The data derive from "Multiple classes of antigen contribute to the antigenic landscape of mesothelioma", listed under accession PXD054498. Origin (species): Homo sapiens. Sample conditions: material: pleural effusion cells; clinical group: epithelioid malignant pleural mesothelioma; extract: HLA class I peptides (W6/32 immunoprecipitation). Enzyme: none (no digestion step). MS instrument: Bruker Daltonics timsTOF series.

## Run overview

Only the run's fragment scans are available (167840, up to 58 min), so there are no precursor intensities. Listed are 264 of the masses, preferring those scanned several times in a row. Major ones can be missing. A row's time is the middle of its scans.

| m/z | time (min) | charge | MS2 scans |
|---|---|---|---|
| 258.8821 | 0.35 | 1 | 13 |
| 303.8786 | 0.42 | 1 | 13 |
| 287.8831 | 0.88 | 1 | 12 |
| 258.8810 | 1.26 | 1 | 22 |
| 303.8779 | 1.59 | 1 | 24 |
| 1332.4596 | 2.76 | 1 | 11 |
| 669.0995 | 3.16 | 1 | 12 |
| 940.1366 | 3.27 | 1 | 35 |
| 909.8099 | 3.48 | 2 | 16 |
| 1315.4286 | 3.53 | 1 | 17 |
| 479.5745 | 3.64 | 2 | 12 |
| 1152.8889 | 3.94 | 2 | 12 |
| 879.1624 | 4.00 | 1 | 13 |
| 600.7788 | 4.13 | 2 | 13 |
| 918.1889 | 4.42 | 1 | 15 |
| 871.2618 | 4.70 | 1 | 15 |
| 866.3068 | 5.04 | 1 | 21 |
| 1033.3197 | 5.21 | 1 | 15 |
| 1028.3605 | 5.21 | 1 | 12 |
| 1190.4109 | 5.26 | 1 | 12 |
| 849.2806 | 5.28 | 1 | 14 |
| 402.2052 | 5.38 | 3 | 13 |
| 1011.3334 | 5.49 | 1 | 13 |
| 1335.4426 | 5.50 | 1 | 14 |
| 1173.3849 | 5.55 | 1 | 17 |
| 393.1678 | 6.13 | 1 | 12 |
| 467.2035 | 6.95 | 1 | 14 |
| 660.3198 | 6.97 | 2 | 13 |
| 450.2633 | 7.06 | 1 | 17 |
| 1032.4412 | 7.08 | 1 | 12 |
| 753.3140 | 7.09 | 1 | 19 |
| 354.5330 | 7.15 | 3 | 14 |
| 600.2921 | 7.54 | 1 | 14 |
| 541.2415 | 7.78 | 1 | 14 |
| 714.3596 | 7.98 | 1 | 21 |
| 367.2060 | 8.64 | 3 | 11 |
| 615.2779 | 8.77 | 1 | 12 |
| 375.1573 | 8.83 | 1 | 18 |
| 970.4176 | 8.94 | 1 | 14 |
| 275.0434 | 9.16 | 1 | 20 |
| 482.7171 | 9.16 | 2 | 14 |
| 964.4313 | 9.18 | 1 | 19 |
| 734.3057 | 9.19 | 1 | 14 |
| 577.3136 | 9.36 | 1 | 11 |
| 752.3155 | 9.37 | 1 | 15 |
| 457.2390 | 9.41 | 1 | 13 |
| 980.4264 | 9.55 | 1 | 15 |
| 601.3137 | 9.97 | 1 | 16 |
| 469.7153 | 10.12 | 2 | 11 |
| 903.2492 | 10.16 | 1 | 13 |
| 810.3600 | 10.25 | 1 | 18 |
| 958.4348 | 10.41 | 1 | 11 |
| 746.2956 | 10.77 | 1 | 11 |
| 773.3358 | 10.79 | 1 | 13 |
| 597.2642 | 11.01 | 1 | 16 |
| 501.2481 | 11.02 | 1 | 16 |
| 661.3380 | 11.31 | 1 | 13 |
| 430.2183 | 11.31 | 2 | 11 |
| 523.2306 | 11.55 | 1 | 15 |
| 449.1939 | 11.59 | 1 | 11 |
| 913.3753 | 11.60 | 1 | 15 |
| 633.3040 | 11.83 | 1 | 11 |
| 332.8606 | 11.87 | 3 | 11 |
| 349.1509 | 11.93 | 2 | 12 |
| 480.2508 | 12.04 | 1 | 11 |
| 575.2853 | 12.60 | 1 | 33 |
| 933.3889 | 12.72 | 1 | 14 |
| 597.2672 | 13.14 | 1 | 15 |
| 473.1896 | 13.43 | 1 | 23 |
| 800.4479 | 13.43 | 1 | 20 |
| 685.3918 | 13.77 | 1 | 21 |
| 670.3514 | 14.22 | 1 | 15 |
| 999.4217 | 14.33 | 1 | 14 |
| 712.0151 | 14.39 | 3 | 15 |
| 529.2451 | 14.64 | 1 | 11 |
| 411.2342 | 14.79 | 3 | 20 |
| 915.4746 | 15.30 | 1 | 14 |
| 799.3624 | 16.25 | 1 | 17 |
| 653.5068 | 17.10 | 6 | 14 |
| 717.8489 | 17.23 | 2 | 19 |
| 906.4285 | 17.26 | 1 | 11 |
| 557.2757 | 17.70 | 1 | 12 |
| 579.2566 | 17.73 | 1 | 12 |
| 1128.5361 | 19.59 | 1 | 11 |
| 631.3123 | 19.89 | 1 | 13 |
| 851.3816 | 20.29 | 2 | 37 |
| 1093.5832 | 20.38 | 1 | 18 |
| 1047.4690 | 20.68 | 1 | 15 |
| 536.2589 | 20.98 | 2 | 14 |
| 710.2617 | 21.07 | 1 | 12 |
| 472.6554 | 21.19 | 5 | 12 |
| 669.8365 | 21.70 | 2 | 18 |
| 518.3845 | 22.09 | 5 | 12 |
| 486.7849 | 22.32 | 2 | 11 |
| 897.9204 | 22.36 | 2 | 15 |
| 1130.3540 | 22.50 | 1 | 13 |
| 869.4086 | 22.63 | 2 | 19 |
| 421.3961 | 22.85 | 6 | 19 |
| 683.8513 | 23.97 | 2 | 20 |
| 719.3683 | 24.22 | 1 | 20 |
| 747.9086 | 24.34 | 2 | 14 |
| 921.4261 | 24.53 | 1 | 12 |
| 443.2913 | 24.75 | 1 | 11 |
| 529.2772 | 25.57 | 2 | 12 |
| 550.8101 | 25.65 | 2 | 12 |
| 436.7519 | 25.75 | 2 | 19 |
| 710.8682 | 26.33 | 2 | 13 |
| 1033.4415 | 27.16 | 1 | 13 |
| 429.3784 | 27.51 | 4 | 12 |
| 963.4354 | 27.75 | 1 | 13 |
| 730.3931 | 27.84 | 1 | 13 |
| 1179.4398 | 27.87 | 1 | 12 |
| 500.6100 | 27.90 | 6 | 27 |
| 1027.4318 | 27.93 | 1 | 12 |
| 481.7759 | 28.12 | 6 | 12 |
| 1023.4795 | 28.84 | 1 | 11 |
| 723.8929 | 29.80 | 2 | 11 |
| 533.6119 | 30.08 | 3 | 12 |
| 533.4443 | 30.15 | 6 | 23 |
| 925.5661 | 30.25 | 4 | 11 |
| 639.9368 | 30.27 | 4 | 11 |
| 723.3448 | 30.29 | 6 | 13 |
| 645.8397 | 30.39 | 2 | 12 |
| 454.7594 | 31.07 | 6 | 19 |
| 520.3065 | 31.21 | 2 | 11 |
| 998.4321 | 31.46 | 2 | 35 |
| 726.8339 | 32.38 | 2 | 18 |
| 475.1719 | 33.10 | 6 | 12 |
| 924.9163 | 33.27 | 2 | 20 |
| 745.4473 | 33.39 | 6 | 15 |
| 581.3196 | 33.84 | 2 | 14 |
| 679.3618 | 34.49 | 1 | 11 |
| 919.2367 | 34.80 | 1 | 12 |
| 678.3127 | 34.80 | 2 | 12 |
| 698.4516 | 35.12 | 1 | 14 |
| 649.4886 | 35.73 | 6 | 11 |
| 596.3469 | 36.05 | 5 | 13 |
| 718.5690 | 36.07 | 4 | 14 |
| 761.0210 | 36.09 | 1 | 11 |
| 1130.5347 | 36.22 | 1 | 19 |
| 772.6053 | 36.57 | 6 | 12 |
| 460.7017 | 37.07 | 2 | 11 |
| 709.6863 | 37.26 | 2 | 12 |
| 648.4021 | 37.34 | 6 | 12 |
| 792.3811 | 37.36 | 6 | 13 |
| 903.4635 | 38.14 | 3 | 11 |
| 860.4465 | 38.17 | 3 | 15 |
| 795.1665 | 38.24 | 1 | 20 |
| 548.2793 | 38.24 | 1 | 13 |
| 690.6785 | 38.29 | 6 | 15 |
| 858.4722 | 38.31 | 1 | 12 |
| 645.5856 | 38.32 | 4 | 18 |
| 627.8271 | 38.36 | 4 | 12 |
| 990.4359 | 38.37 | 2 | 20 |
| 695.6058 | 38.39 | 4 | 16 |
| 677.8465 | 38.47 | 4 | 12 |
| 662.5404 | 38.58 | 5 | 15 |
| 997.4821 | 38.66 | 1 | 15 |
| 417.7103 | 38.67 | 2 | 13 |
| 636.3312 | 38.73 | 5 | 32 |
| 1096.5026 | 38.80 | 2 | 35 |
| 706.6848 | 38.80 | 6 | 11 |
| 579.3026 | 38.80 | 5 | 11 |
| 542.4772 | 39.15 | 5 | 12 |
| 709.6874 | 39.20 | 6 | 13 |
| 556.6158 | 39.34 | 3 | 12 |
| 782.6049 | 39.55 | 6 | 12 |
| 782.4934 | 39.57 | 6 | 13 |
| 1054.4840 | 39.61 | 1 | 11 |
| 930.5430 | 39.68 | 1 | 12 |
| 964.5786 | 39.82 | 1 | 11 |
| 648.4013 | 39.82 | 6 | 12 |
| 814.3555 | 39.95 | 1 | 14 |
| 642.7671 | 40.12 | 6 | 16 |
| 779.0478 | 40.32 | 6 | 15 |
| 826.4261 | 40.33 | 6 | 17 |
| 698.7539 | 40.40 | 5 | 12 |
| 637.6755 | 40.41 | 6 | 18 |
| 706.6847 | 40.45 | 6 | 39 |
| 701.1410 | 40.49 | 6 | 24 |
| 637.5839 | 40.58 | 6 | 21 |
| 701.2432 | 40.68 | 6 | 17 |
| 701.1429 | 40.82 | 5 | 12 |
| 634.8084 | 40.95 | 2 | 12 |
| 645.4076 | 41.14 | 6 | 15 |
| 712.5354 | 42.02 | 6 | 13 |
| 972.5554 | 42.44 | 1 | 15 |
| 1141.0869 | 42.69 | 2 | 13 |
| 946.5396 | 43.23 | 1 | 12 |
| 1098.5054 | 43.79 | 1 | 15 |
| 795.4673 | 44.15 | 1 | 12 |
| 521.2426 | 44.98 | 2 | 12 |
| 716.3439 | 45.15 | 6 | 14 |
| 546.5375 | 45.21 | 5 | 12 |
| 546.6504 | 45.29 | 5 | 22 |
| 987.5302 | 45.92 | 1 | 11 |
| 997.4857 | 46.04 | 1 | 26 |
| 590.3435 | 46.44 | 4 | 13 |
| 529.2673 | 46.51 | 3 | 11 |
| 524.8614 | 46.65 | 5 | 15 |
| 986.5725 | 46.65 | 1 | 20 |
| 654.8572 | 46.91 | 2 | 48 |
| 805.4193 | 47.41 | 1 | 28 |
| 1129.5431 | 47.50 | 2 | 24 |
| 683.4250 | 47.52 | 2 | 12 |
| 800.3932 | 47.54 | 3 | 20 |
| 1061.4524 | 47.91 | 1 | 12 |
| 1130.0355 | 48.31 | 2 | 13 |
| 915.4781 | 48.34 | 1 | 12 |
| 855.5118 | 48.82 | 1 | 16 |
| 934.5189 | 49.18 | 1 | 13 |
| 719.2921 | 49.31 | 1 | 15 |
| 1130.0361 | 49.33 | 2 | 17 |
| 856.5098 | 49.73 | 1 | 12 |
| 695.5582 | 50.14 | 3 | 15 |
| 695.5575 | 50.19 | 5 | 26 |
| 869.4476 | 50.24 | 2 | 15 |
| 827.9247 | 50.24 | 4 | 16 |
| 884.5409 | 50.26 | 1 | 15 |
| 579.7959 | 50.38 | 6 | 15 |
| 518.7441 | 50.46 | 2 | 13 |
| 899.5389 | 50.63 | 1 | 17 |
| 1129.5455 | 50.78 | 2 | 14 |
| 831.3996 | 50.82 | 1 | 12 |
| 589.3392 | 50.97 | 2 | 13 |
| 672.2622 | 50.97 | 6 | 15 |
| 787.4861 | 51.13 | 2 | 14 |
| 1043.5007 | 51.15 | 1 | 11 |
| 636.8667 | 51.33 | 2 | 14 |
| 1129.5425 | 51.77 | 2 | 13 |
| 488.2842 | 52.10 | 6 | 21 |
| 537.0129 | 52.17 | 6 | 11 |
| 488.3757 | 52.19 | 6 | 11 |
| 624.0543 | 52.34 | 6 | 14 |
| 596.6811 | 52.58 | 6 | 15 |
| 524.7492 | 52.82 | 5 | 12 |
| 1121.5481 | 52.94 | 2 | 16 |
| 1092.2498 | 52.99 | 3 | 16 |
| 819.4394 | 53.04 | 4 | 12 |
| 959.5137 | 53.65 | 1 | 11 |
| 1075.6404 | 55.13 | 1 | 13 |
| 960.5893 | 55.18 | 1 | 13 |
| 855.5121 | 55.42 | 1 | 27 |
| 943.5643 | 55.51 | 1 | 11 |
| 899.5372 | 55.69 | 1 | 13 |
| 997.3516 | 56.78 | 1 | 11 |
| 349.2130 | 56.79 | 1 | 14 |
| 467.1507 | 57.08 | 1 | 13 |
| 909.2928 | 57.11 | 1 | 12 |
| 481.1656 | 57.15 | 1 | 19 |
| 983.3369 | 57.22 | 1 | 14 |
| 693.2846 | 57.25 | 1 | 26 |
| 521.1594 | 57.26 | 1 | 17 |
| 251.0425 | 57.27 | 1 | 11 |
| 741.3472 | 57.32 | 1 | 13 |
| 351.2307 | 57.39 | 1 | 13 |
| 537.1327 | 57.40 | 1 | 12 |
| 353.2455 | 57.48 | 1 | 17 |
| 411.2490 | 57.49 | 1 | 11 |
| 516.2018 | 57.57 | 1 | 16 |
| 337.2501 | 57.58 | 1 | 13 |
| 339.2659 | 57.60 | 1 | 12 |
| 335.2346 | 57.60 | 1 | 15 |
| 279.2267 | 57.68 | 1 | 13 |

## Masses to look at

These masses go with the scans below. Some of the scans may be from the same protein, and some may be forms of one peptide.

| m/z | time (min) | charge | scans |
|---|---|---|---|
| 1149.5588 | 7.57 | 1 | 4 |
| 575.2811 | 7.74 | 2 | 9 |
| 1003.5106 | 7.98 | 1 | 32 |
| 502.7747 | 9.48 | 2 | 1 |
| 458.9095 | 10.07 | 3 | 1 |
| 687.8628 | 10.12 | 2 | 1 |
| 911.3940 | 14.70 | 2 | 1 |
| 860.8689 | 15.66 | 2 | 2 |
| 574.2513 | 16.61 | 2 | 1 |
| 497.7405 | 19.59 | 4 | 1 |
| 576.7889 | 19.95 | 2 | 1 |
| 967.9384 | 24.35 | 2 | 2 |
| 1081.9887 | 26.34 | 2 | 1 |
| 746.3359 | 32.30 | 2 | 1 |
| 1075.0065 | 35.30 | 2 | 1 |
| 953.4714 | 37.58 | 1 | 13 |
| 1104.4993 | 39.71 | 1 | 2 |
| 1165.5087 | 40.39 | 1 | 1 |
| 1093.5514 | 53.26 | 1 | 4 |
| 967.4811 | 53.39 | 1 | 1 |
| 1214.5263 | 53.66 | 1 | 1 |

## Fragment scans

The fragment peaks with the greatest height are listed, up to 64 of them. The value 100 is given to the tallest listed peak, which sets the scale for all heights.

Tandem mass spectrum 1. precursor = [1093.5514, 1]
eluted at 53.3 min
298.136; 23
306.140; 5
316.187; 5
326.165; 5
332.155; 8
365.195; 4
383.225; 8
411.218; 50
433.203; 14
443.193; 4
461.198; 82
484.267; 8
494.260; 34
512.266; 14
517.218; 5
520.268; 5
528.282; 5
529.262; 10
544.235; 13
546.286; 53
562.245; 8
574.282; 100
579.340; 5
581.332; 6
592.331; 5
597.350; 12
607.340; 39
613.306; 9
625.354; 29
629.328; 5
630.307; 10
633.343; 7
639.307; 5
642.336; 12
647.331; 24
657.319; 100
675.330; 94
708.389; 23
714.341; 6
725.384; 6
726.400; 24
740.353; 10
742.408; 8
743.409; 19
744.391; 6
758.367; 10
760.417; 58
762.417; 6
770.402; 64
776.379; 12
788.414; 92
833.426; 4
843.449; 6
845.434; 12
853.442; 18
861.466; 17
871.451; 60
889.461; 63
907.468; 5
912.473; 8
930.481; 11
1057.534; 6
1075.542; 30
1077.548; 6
What it could be:
  YPAEITLTW (near certain)
Ions assigned: internal PAE (298.136) | y(2) (306.140) | internal TLT (316.187) | b(3) (332.155) | internal PAEI (411.218) | a(4) (433.203) | b(4)-H2O (443.193) | b(4) (461.198) | internal PAEIT (512.266) | y(4) (520.268) | a(5) (546.286) | b(5) (574.282) | internal PAEITL (625.354) | y(5) (633.343) | a(6) (647.331) | b(6)-H2O (657.319) | b(6) (675.330) | y(6)-H2O (744.391) | a(7) (760.417) | y(6) (762.417) | b(7)-H2O (770.402) | b(7) (788.414) | y(7) (833.426) | a(8) (861.466) | b(8)-H2O (871.451) | b(8) (889.461) | y(8)-H2O (912.473) | y(8) (930.481) | p-H2O (1075.542)

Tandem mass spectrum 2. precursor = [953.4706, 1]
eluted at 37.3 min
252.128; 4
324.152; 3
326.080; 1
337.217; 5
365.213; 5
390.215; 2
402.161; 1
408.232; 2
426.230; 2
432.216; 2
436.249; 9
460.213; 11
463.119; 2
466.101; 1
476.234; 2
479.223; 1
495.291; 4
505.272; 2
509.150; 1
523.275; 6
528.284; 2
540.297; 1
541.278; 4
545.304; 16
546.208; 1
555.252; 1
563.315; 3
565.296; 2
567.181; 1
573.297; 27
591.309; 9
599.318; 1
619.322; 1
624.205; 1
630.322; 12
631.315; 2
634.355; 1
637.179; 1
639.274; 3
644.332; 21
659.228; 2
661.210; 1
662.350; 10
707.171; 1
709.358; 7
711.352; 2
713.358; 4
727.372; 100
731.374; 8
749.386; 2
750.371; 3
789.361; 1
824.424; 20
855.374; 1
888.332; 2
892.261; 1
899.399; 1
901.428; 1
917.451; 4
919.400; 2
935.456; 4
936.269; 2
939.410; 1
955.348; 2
What it could be:
  EPPPGLASW (near certain)
Ions assigned: internal PPG (252.128) | b(3) (324.152) | internal PPGL (365.213) | internal PGLAS (426.230) | internal PPGLA (436.249) | b(5)-H2O (460.213) | a(6) (563.315) | b(6)-H2O (573.297) | b(6) (591.309) | y(6) (630.322) | y(6) 13C (631.315) | a(7) (634.355) | b(7)-H2O (644.332) | b(7) (662.350) | y(7)-H2O (709.358) | y(7) (727.372) | b(8)-H2O (731.374) | b(8) (749.386) | y(8) (824.424) | p-H2O (935.456)

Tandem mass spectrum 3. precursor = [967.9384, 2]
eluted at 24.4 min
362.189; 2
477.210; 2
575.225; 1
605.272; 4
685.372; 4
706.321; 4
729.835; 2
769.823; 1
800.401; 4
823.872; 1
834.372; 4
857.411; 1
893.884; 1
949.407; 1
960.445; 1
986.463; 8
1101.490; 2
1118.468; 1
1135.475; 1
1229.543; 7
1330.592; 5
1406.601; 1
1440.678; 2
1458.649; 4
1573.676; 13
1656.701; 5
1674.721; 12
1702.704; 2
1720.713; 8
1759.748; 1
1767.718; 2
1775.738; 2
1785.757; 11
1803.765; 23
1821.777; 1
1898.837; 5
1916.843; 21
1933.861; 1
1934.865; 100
What it could be:
  LTWQRDGEDQTQDTEL (near certain)
Ions assigned: y(3) (362.189) | y(4) (477.210) | y(5) (605.272) | b(5) (685.372) | y(6) (706.321) | b(12)++ (729.835) | b(6) (800.401) | y(7) (834.372) | b(7) (857.411) | b(15)-NH3++ (893.884) | y(8) (949.407) | b(8) (986.463) | b(9) (1101.490) | y(10) (1135.475) | b(10) (1229.543) | b(11) (1330.592) | y(12) (1406.601) | b(12) (1458.649) | b(13) (1573.676) | b(14)-H2O (1656.701) | b(14) (1674.721) | y(14)-H2O (1702.704) | y(14) (1720.713) | b(15)-H2O (1785.757) | b(15) (1803.765) | y(15) (1821.777) | p (1934.865)

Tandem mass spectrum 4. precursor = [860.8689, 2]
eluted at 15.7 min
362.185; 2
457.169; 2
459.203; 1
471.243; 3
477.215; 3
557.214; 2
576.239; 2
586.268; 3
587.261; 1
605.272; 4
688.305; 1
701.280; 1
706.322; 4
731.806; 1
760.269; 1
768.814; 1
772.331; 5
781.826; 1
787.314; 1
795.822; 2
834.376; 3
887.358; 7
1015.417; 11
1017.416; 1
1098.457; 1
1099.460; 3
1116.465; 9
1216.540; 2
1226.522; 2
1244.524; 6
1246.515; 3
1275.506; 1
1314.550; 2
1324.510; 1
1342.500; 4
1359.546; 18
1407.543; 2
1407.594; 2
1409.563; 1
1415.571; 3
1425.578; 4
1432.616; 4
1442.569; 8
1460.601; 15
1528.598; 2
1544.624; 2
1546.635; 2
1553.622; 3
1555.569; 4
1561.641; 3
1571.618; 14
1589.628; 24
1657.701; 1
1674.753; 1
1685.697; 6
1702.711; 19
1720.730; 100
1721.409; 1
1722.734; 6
Relative to scan 3, this peptide measures about 214.14 Da lighter. Recurring here: scan 3's y(3), y(4), y(5), y(6) and y(7). Shifted by that mass: that scan's b(5) to 471.243 (b(3) here), b(6) to 586.268 (b(4) here), b(8) to 772.331 (b(6) here), b(9) to 887.358 (b(7) here), b(10) to 1015.417 (b(8) here).
What it could be:
  WQRDGEDQTQDTEL (near certain)
Ions assigned: y(3) (362.185) | y(4)-H2O (459.203) | b(3) (471.243) | y(4) (477.215) | b(4) (586.268) | y(5)-H2O (587.261) | y(5) (605.272) | y(6)-H2O (688.305) | y(6) (706.322) | b(6) (772.331) | y(7) (834.376) | b(7) (887.358) | b(8) (1015.417) | b(9)-H2O (1098.457) | b(9) (1116.465) | a(10) (1216.540) | b(10)-H2O (1226.522) | b(10) (1244.524) | b(11) (1359.546) | a(12) (1432.616) | b(12)-H2O (1442.569) | b(12) (1460.601) | a(13) (1561.641) | b(13)-H2O (1571.618) | b(13) (1589.628) | p (1720.730)

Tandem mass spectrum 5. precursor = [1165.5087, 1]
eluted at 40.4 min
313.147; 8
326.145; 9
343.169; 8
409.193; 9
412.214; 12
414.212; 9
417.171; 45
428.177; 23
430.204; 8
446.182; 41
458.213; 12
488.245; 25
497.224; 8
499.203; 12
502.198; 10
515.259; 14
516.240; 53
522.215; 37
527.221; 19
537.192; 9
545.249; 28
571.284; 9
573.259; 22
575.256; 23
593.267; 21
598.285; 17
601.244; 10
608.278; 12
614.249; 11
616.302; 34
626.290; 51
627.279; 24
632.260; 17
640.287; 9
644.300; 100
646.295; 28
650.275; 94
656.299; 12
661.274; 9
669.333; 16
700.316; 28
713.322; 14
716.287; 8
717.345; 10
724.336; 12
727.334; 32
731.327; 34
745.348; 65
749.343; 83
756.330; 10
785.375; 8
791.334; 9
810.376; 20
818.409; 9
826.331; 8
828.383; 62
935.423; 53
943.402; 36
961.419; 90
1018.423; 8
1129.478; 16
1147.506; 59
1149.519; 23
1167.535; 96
What it could be:
  TEWVGATTDW (near certain)
Ions assigned: internal WVG (343.169) | internal WVGA (414.212) | b(3) (417.171) | a(4) (488.245) | b(4) (516.240) | y(4) (522.215) | b(5) (573.259) | a(6) (616.302) | b(6)-H2O (626.290) | y(6)-H2O (632.260) | b(6) (644.300) | y(6) (650.275) | a(7) (717.345) | b(7)-H2O (727.334) | y(7)-H2O (731.327) | b(7) (745.348) | y(7) (749.343) | b(8)-H2O (828.383) | y(8) (935.423) | b(9)-H2O (943.402) | b(9) (961.419) | p-H2O (1147.506)

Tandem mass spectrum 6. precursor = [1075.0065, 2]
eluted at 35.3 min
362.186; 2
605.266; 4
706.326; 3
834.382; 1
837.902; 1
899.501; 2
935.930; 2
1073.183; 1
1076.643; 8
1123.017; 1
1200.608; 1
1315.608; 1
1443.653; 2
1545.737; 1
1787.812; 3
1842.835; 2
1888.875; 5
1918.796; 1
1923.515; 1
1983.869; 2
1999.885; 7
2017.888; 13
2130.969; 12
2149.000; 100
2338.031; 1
Relative to scan 3, this peptide measures about 214.14 Da heavier. Shared peaks include that scan's y(3), y(5), y(6) and y(7). Moved by the same mass: scan 3's b(5) to 899.501 (b(7) here), b(8) to 1200.608 (b(10) here), b(9) to 1315.608 (b(11) here), b(10) to 1443.653 (b(12) here), b(13) to 1787.812 (b(15) here).
What it could be:
  ITLTWQRDGEDQTQDTEL (very likely)
Ions assigned: y(3) (362.186) | y(5) (605.266) | y(6) (706.326) | y(7) (834.382) | b(7) (899.501) | b(16)-H2O++ (935.930) | b(10) (1200.608) | b(11) (1315.608) | b(12) (1443.653) | b(15) (1787.812) | b(16) (1888.875) | b(17)-H2O (1999.885) | b(17) (2017.888) | p (2149.000)

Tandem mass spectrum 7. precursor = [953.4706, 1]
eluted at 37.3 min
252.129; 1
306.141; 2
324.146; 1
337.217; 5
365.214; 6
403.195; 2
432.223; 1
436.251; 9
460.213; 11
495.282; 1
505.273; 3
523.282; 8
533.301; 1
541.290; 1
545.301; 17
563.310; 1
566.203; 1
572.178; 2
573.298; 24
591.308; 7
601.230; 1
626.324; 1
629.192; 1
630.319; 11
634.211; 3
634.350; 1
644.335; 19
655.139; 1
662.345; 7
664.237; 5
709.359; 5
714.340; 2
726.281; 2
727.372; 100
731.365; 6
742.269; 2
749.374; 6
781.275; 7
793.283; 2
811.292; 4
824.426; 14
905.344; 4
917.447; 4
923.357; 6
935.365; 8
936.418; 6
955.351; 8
Same precursor as scan 2 and at about the same time. The peaks in common include scan 2's b(6), b(7), b(8), y(6), y(7) and y(8).
What it could be:
  EPPPGLASW (near certain)
Ions assigned: internal PPG (252.129) | internal PPGL (365.214) | b(4)-H2O (403.195) | internal PPGLA (436.251) | b(5)-H2O (460.213) | internal PPGLAS (523.282) | internal PPPGLA (533.301) | a(6) (563.310) | b(6)-H2O (573.298) | b(6) (591.308) | y(6) (630.319) | a(7) (634.350) | b(7)-H2O (644.335) | b(7) (662.345) | y(7)-H2O (709.359) | y(7) (727.372) | b(8)-H2O (731.365) | b(8) (749.374) | y(8) (824.426)

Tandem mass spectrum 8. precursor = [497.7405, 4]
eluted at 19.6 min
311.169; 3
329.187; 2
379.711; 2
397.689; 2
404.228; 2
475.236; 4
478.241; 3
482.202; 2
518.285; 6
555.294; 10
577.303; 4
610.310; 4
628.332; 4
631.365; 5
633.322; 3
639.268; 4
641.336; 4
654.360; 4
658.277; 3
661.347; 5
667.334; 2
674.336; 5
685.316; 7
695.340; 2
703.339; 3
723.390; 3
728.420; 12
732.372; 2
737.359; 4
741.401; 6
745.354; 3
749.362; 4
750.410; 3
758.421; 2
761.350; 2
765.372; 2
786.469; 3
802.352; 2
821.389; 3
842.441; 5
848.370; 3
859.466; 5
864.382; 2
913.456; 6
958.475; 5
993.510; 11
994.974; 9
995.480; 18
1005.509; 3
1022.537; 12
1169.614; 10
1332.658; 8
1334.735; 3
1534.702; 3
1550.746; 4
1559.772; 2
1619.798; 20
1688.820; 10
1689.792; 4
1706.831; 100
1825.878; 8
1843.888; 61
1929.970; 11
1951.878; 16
What it could be:
  GSHSMRYFYTSVSRPGR (near certain)
Ions assigned: y(3) (329.187) | y(7)++ (379.711) | y(5)-NH3 (555.294) | b(6)-NH3 (639.268) | y(6)-NH3 (654.360) | y(7)-NH3 (741.401) | y(7) (758.421) | y(8)-NH3 (842.441) | y(8) (859.466) | y(9)-NH3 (1005.509) | y(9) (1022.537) | y(11) (1332.658) | y(13) (1619.798) | y(14)-H2O (1688.820) | y(14)-NH3 (1689.792) | y(14) (1706.831) | y(15)-H2O (1825.878) | y(15) (1843.888)

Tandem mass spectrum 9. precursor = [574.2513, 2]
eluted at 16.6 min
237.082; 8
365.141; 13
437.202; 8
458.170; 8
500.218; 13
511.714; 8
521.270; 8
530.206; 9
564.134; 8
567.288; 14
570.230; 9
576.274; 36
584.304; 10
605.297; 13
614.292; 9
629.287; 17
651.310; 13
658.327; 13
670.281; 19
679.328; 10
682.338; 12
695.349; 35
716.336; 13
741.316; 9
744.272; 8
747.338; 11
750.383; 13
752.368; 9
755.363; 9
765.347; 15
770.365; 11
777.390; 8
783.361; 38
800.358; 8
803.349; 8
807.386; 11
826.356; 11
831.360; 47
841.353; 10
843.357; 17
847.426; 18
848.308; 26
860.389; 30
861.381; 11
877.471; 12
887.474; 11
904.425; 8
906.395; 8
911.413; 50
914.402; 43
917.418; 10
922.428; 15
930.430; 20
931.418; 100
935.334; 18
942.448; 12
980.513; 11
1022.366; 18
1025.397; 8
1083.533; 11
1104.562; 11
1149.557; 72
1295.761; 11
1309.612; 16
What it could be:
  SEAGSHTLQSM (near certain)
Ions assigned: y(2) (237.082) | y(3) (365.141) | b(7) (670.281) | y(6) (716.336) | a(8) (755.363) | b(8)-H2O (765.347) | b(8) (783.361) | y(7) (803.349) | y(8)-NH3 (843.357) | y(8) (860.389) | y(8) 13C (861.381) | b(9) (911.413) | y(9)-NH3 (914.402) | y(9) (931.418)

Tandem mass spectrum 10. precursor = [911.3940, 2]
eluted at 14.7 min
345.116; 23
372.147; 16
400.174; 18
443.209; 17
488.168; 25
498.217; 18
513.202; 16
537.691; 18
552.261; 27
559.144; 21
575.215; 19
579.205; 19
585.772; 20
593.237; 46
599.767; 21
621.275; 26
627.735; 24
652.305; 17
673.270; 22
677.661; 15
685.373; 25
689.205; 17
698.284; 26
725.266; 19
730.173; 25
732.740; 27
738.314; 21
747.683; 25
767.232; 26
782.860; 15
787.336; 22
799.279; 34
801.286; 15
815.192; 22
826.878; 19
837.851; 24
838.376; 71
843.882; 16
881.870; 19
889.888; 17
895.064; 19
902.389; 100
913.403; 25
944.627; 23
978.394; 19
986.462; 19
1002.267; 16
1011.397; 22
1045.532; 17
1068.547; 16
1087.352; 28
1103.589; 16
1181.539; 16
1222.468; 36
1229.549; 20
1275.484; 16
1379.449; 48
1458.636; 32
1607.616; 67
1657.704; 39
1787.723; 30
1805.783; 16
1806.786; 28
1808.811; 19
Relative to scan 3, the neutral mass is about 113.09 Da lighter. Recurring here: scan 3's b(5), b(8), b(10) and b(12). Moved by the same mass: scan 3's y(6) to 593.237 (y(5) here), y(14) to 1607.616 (y(13) here).
What it could be:
  LTWQRDGEDQTQDTE (very likely)
Ions assigned: y(5)-H2O (575.215) | y(5) (593.237) | b(5) (685.373) | b(13)++ (787.336) | b(14)++ (837.851) | p-H2O++ (902.389) | b(8) (986.462) | b(10) (1229.549) | y(11)-H2O (1275.484) | b(12) (1458.636) | y(13) (1607.616) | b(14)-NH3 (1657.704)

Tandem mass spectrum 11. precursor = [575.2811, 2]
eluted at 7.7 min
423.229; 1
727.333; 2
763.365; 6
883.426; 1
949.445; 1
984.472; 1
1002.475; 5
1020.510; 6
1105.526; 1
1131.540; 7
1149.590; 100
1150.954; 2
What it could be:
  ETRPAGDRTF (near certain)
Ions assigned: y(3) (423.229) | b(7) (727.333) | y(7) (763.365) | b(8) (883.426) | b(9) (984.472) | y(9) (1020.510)

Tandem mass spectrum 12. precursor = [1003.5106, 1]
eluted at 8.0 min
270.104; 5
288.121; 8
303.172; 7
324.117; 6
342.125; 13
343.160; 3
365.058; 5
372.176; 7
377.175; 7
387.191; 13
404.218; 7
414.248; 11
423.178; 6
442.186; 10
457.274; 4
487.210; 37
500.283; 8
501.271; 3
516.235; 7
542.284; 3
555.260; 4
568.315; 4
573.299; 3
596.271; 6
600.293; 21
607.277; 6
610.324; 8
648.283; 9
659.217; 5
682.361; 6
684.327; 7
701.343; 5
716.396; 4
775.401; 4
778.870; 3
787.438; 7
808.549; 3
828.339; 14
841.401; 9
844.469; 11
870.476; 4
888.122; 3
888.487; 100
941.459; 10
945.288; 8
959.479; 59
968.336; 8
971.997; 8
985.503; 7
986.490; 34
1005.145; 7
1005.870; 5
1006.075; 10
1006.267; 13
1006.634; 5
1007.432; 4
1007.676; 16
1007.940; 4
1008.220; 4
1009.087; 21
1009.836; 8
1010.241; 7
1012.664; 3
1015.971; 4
What it could be:
  DTAAQITQR (near certain)
Ions assigned: b(3) (288.121) | y(2) (303.172) | y(3) (404.218) | b(5) (487.210) | y(4)-NH3 (500.283) | b(6) (600.293) | b(7)-NH3 (684.327) | b(7) (701.343) | y(6) (716.396) | y(7) (787.438) | y(8)-H2O (870.476) | y(8) (888.487) | p-H2O (985.503) | p-NH3 (986.490)

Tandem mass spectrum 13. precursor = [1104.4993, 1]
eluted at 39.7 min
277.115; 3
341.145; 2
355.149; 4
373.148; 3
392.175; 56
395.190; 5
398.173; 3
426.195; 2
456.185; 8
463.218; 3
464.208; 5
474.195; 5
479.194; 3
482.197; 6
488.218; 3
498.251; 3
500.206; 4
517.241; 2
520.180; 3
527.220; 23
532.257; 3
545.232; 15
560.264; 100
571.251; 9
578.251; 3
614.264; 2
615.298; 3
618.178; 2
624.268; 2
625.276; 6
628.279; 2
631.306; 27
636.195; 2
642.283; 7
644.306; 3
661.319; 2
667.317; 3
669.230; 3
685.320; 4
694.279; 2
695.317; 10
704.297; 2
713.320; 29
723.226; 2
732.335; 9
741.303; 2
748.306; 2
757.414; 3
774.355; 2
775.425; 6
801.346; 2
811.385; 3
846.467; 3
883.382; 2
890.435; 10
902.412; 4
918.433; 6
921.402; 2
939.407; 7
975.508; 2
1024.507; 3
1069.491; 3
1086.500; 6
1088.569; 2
What it could be:
  GEWTAPAPEF (near certain)
Ions assigned: y(2)-H2O (277.115) | b(3) (373.148) | y(3) (392.175) | internal PAPE (395.190) | y(4) (463.218) | b(4) (474.195) | internal EWTA (488.218) | a(5) (517.241) | b(5)-H2O (527.220) | b(5) (545.232) | y(5) (560.264) | b(6)-H2O (624.268) | y(6) (631.306) | b(6) (642.283) | a(7) (685.320) | b(7)-H2O (695.317) | b(7) (713.320) | y(7) (732.335) | y(8) (918.433) | b(9)-H2O (921.402) | b(9) (939.407) | p-H2O (1086.500)

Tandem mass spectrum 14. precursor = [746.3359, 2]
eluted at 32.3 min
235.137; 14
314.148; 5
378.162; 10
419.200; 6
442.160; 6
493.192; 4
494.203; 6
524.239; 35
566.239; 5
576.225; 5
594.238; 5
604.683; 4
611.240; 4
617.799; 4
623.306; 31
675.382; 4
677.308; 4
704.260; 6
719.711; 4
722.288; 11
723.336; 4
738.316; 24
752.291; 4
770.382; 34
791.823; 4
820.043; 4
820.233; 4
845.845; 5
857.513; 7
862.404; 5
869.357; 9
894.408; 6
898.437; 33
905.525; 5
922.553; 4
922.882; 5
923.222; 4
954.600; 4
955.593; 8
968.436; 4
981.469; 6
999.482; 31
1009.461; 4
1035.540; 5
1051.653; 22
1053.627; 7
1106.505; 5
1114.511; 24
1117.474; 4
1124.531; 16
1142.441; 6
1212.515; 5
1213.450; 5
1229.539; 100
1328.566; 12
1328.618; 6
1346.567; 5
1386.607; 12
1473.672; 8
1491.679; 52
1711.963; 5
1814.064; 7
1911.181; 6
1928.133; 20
What it could be:
  YVDDTQFVRFDS (near certain)
Ions assigned: a(2) (235.137) | b(3) (378.162) | internal RFD (419.200) | b(4) (493.192) | y(4) (524.239) | a(5) (566.239) | b(5)-H2O (576.225) | b(5) (594.238) | y(5) (623.306) | b(6) (722.288) | y(6) (770.382) | b(7) (869.357) | y(7) (898.437) | b(8) (968.436) | y(8)-H2O (981.469) | y(8) (999.482) | b(9)-H2O (1106.505) | y(9) (1114.511) | b(9) (1124.531) | y(10)-NH3 (1212.515) | y(10) (1229.539) | y(11) (1328.618) | b(11) (1386.607) | p (1491.679)

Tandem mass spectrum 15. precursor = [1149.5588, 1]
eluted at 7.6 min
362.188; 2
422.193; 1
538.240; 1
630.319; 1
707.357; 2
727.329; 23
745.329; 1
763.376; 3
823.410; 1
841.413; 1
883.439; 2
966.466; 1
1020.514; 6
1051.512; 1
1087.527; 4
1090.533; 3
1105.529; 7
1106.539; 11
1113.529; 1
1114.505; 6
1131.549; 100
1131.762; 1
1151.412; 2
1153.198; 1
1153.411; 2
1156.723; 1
Same neutral mass as scan 11, in a different charge state and at about the same time. Recurring here: scan 11's b(7), b(8), y(7) and y(9).
What it could be:
  ETRPAGDRTF (very likely)
Ions assigned: b(7) (727.329) | y(7) (763.376) | b(8) (883.439) | b(9)-H2O (966.466) | y(9) (1020.514) | p-H2O (1131.549)

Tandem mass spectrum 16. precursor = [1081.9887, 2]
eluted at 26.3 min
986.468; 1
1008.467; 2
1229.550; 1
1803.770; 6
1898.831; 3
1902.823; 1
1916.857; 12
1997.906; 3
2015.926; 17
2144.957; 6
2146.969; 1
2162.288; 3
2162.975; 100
Compared with scan 3, this peptide measures about 228.10 Da heavier. Recurring here: that scan's b(8), b(10) and b(15).
What it could be:
  LTWQRDGEDQTQDTELVE (very likely)
Ions assigned: b(8) (986.468) | b(17)++ (1008.467) | b(10) (1229.550) | b(15) (1803.770) | b(16)-H2O (1898.831) | b(16) (1916.857) | b(17)-H2O (1997.906) | b(17) (2015.926) | p (2162.975)

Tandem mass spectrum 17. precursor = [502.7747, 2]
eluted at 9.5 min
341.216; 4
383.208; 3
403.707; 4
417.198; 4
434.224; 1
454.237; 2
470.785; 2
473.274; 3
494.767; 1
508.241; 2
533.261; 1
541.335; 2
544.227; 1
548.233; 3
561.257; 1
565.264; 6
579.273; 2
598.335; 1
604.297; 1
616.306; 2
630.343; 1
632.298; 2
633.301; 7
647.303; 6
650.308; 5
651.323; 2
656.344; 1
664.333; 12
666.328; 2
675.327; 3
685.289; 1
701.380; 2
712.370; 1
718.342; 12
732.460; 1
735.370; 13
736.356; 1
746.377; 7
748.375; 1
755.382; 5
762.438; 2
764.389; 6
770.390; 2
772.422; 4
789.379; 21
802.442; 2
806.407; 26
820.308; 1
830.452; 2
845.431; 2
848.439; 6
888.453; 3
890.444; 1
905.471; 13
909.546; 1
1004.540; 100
What it could be:
  VVAAVMCRR (near certain)
Ions assigned: b(4) (341.216) | y(7)++ (403.707) | y(3)-NH3 (417.198) | y(3) (434.224) | y(4) (565.264) | y(5)-NH3 (647.303) | y(5) (664.333) | y(6)-NH3 (718.342) | y(6) (735.370) | y(7)-NH3 (789.379) | y(7) (806.407) | y(8)-NH3 (888.453) | y(8) (905.471) | p (1004.540)

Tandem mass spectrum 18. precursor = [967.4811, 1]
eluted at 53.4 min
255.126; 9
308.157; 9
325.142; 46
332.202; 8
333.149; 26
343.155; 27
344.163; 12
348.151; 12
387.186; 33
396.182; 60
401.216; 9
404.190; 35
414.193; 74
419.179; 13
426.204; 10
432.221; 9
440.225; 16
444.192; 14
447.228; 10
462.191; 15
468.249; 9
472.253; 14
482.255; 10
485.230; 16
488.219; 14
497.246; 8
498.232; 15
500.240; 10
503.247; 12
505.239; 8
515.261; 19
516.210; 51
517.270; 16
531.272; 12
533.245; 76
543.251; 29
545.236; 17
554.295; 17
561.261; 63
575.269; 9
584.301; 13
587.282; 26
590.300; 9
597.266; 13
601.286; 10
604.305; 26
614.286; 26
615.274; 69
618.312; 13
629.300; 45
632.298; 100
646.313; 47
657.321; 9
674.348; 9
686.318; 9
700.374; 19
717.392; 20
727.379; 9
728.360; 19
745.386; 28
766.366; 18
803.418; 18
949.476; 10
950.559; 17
What it could be:
  EVNAFALGF (near certain)
Ions assigned: internal NAF (333.149) | b(3) (343.155) | b(3) 13C (344.163) | b(4)-H2O (396.182) | internal NAFA (404.190) | b(4) (414.193) | internal VNAF (432.221) | b(5)-H2O (543.251) | y(5) (554.295) | b(5) (561.261) | a(6) (604.305) | b(6)-H2O (614.286) | b(6)-NH3 (615.274) | b(6) (632.298) | a(7) (717.392) | b(7)-H2O (727.379) | b(7)-NH3 (728.360) | b(7) (745.386) | p-H2O (949.476)

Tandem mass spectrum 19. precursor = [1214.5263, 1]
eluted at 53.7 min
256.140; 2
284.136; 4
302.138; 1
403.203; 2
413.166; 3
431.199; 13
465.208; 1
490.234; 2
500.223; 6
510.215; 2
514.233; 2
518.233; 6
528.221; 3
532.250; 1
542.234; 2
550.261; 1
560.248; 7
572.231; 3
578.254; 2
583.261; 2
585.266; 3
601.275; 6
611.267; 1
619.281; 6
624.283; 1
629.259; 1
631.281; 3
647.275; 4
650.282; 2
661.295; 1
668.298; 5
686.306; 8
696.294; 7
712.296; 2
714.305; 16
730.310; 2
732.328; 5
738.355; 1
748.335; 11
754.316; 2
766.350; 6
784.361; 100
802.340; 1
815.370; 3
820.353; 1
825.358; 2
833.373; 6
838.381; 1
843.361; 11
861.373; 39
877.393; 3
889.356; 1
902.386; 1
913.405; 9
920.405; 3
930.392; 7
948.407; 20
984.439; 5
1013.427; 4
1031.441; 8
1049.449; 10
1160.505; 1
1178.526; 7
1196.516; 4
What it could be:
  ETAEPWFSTF (near certain)
Ions assigned: internal PW-CO (256.140) | internal PW (284.136) | internal TAE (302.138) | internal PWF (431.199) | b(5)-H2O (510.215) | internal PWFS (518.233) | b(5) (528.221) | internal EPWF (560.248) | internal PWFST (619.281) | a(6) (686.306) | b(6)-H2O (696.294) | b(6) (714.305) | y(6)-H2O (766.350) | y(6) (784.361) | a(7) (833.373) | b(7)-H2O (843.361) | b(7) (861.373) | y(7) (913.405) | a(8) (920.405) | b(8)-H2O (930.392) | b(8) (948.407) | y(8) (984.439) | b(9)-H2O (1031.441) | b(9) (1049.449) | p-H2O (1196.516)

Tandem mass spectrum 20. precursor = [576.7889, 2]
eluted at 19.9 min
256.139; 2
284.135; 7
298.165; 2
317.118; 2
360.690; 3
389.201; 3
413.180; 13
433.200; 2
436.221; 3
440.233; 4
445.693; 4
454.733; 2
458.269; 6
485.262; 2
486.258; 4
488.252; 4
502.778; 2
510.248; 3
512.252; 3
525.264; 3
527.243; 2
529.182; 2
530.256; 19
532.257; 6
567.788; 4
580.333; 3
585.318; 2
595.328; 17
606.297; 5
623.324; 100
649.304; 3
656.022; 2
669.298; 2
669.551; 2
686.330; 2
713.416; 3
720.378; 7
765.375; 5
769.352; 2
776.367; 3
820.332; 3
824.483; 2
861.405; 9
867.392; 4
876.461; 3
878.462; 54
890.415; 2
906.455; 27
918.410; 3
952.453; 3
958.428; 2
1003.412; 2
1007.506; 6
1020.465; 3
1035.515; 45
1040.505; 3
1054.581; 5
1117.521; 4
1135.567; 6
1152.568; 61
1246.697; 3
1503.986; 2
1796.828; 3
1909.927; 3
What it could be:
  ISREHPWEV (near certain)
Ions assigned: internal PW-CO (256.139) | internal PW (284.135) | b(6)++ (360.690) | internal PWE (413.180) | y(3) (433.200) | a(4) (458.269) | b(4) (486.258) | y(4)-H2O (512.252) | y(4) (530.256) | p-H2O++ (567.788) | a(5) (595.328) | b(5)-NH3 (606.297) | b(5) (623.324) | y(5)-H2O (649.304) | b(6) (720.378) | a(7) (878.462) | b(7) (906.455) | y(7) (952.453) | a(8) (1007.506) | b(8) (1035.515) | p (1152.568)

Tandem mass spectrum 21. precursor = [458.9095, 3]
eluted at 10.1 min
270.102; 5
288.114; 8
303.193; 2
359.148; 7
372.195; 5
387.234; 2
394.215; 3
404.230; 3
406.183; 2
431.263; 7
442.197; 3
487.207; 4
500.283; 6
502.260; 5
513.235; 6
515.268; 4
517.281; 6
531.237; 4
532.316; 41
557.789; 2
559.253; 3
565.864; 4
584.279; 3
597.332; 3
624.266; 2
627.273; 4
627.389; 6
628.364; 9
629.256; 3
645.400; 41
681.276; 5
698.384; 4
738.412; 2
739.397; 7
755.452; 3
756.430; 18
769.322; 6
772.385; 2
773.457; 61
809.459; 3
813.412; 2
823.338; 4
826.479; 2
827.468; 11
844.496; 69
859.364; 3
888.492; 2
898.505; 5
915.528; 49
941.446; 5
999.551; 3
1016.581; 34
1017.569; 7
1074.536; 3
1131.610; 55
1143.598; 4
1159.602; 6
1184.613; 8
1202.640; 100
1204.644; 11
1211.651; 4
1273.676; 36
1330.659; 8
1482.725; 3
What it could be:
  TAADTAAQITQRK (near certain)
Ions assigned: internal ADT-H2O (270.102) | internal ADT (288.114) | b(4) (359.148) | y(6)++ (387.234) | y(3) (431.263) | b(5)-H2O (442.197) | y(9)-NH3++ (500.283) | b(6)-H2O (513.235) | b(6) (531.237) | y(4) (532.316) | y(10)-NH3++ (557.789) | y(5)-H2O (627.389) | y(5)-NH3 (628.364) | y(5) (645.400) | y(6)-H2O (755.452) | y(6)-NH3 (756.430) | y(6) (773.457) | y(7)-H2O (826.479) | y(7)-NH3 (827.468) | y(7) (844.496) | y(8)-NH3 (898.505) | y(8) (915.528) | y(9)-NH3 (999.551) | y(9) (1016.581) | y(9) 13C (1017.569) | y(10) (1131.610) | y(11)-H2O (1184.613) | y(11) (1202.640) | y(12) (1273.676)

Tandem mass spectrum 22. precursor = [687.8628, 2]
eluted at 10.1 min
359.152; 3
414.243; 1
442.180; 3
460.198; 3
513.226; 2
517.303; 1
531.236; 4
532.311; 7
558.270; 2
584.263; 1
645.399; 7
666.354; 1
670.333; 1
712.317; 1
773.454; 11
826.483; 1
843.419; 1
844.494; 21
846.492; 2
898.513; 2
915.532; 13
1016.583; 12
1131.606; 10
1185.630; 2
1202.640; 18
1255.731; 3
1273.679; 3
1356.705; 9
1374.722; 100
Same neutral mass as scan 21, at another charge and at about the same time. The peaks in common include scan 21's y(5), y(6), y(7), y(8), y(9), y(10), y(11) and y(12).
What it could be:
  TAADTAAQITQRK (near certain)
Ions assigned: b(4) (359.152) | y(3)-NH3 (414.243) | b(5) (460.198) | b(6)-H2O (513.226) | b(6) (531.236) | y(4) (532.311) | b(7)-H2O (584.263) | y(5) (645.399) | b(8)-H2O (712.317) | y(6) (773.454) | y(7)-H2O (826.483) | b(9) (843.419) | y(7) (844.494) | y(8)-NH3 (898.513) | y(8) (915.532) | y(9) (1016.583) | y(10) (1131.606) | y(11)-NH3 (1185.630) | y(11) (1202.640) | y(12) (1273.679) | p (1374.722)

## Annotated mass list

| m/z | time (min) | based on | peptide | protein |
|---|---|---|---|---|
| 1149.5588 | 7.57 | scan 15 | ETRPAGDRTF | HLA-B |
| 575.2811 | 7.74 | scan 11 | ETRPAGDRTF | HLA-B |
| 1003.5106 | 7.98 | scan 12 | DTAAQITQR | HLA-B (or a close relative) |
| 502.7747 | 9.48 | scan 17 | VVAAVMCRR | HLA-B |
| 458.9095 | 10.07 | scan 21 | TAADTAAQITQRK | HLA-B (or a close relative) |
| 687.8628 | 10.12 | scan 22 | TAADTAAQITQRK | HLA-B (or a close relative) |
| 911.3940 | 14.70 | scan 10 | LTWQRDGEDQTQDTE | HLA-B (or a close relative) |
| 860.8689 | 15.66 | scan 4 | WQRDGEDQTQDTEL | HLA-B (or a close relative) |
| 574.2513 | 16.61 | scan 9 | SEAGSHTLQSM | HLA-B |
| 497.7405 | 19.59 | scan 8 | GSHSMRYFYTSVSRPGR | HLA-B |
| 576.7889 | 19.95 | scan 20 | ISREHPWEV | RPSA (or a close relative) |
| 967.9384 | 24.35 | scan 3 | LTWQRDGEDQTQDTEL | HLA-B (or a close relative) |
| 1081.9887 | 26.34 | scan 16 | LTWQRDGEDQTQDTELVE | HLA-B (or a close relative) |
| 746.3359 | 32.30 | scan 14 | YVDDTQFVRFDS | HLA-B (or a close relative) |
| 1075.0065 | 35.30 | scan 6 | ITLTWQRDGEDQTQDTEL | HLA-B (or a close relative) |
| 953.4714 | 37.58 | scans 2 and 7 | EPPPGLASW | NUDT19 |
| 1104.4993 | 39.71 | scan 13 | GEWTAPAPEF | RPSA |
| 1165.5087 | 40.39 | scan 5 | TEWVGATTDW | RPSA (or a close relative) |
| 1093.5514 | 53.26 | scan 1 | YPAEITLTW | HLA-B (or a close relative) |
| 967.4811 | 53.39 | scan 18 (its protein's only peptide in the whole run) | EVNAFALGF | CENPT (rests on one peptide) |
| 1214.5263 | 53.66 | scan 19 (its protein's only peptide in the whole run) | ETAEPWFSTF | TBC1D5 (rests on one peptide) |

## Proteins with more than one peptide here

- Scans 1, 3, 4, 6, 8, 9, 10, 11, 12, 14, 15, 16, 17, 21 and 22: 13 peptides of HLA class I histocompatibility antigen, B alpha chain (HLA-B, P01889). These scans cover residues 25-41, 51-62, 112-122, 158-170, 233-265 and 326-334 of its 362 residues. 9 of the peptides could also come from a close relative.
- Scans 5, 13 and 20: 3 peptides of Small ribosomal subunit protein uS2 (RPSA, P08865). These scans cover residues 189-197, 229-238 and 285-294 of its 295 residues. 2 of the peptides could also come from a close relative.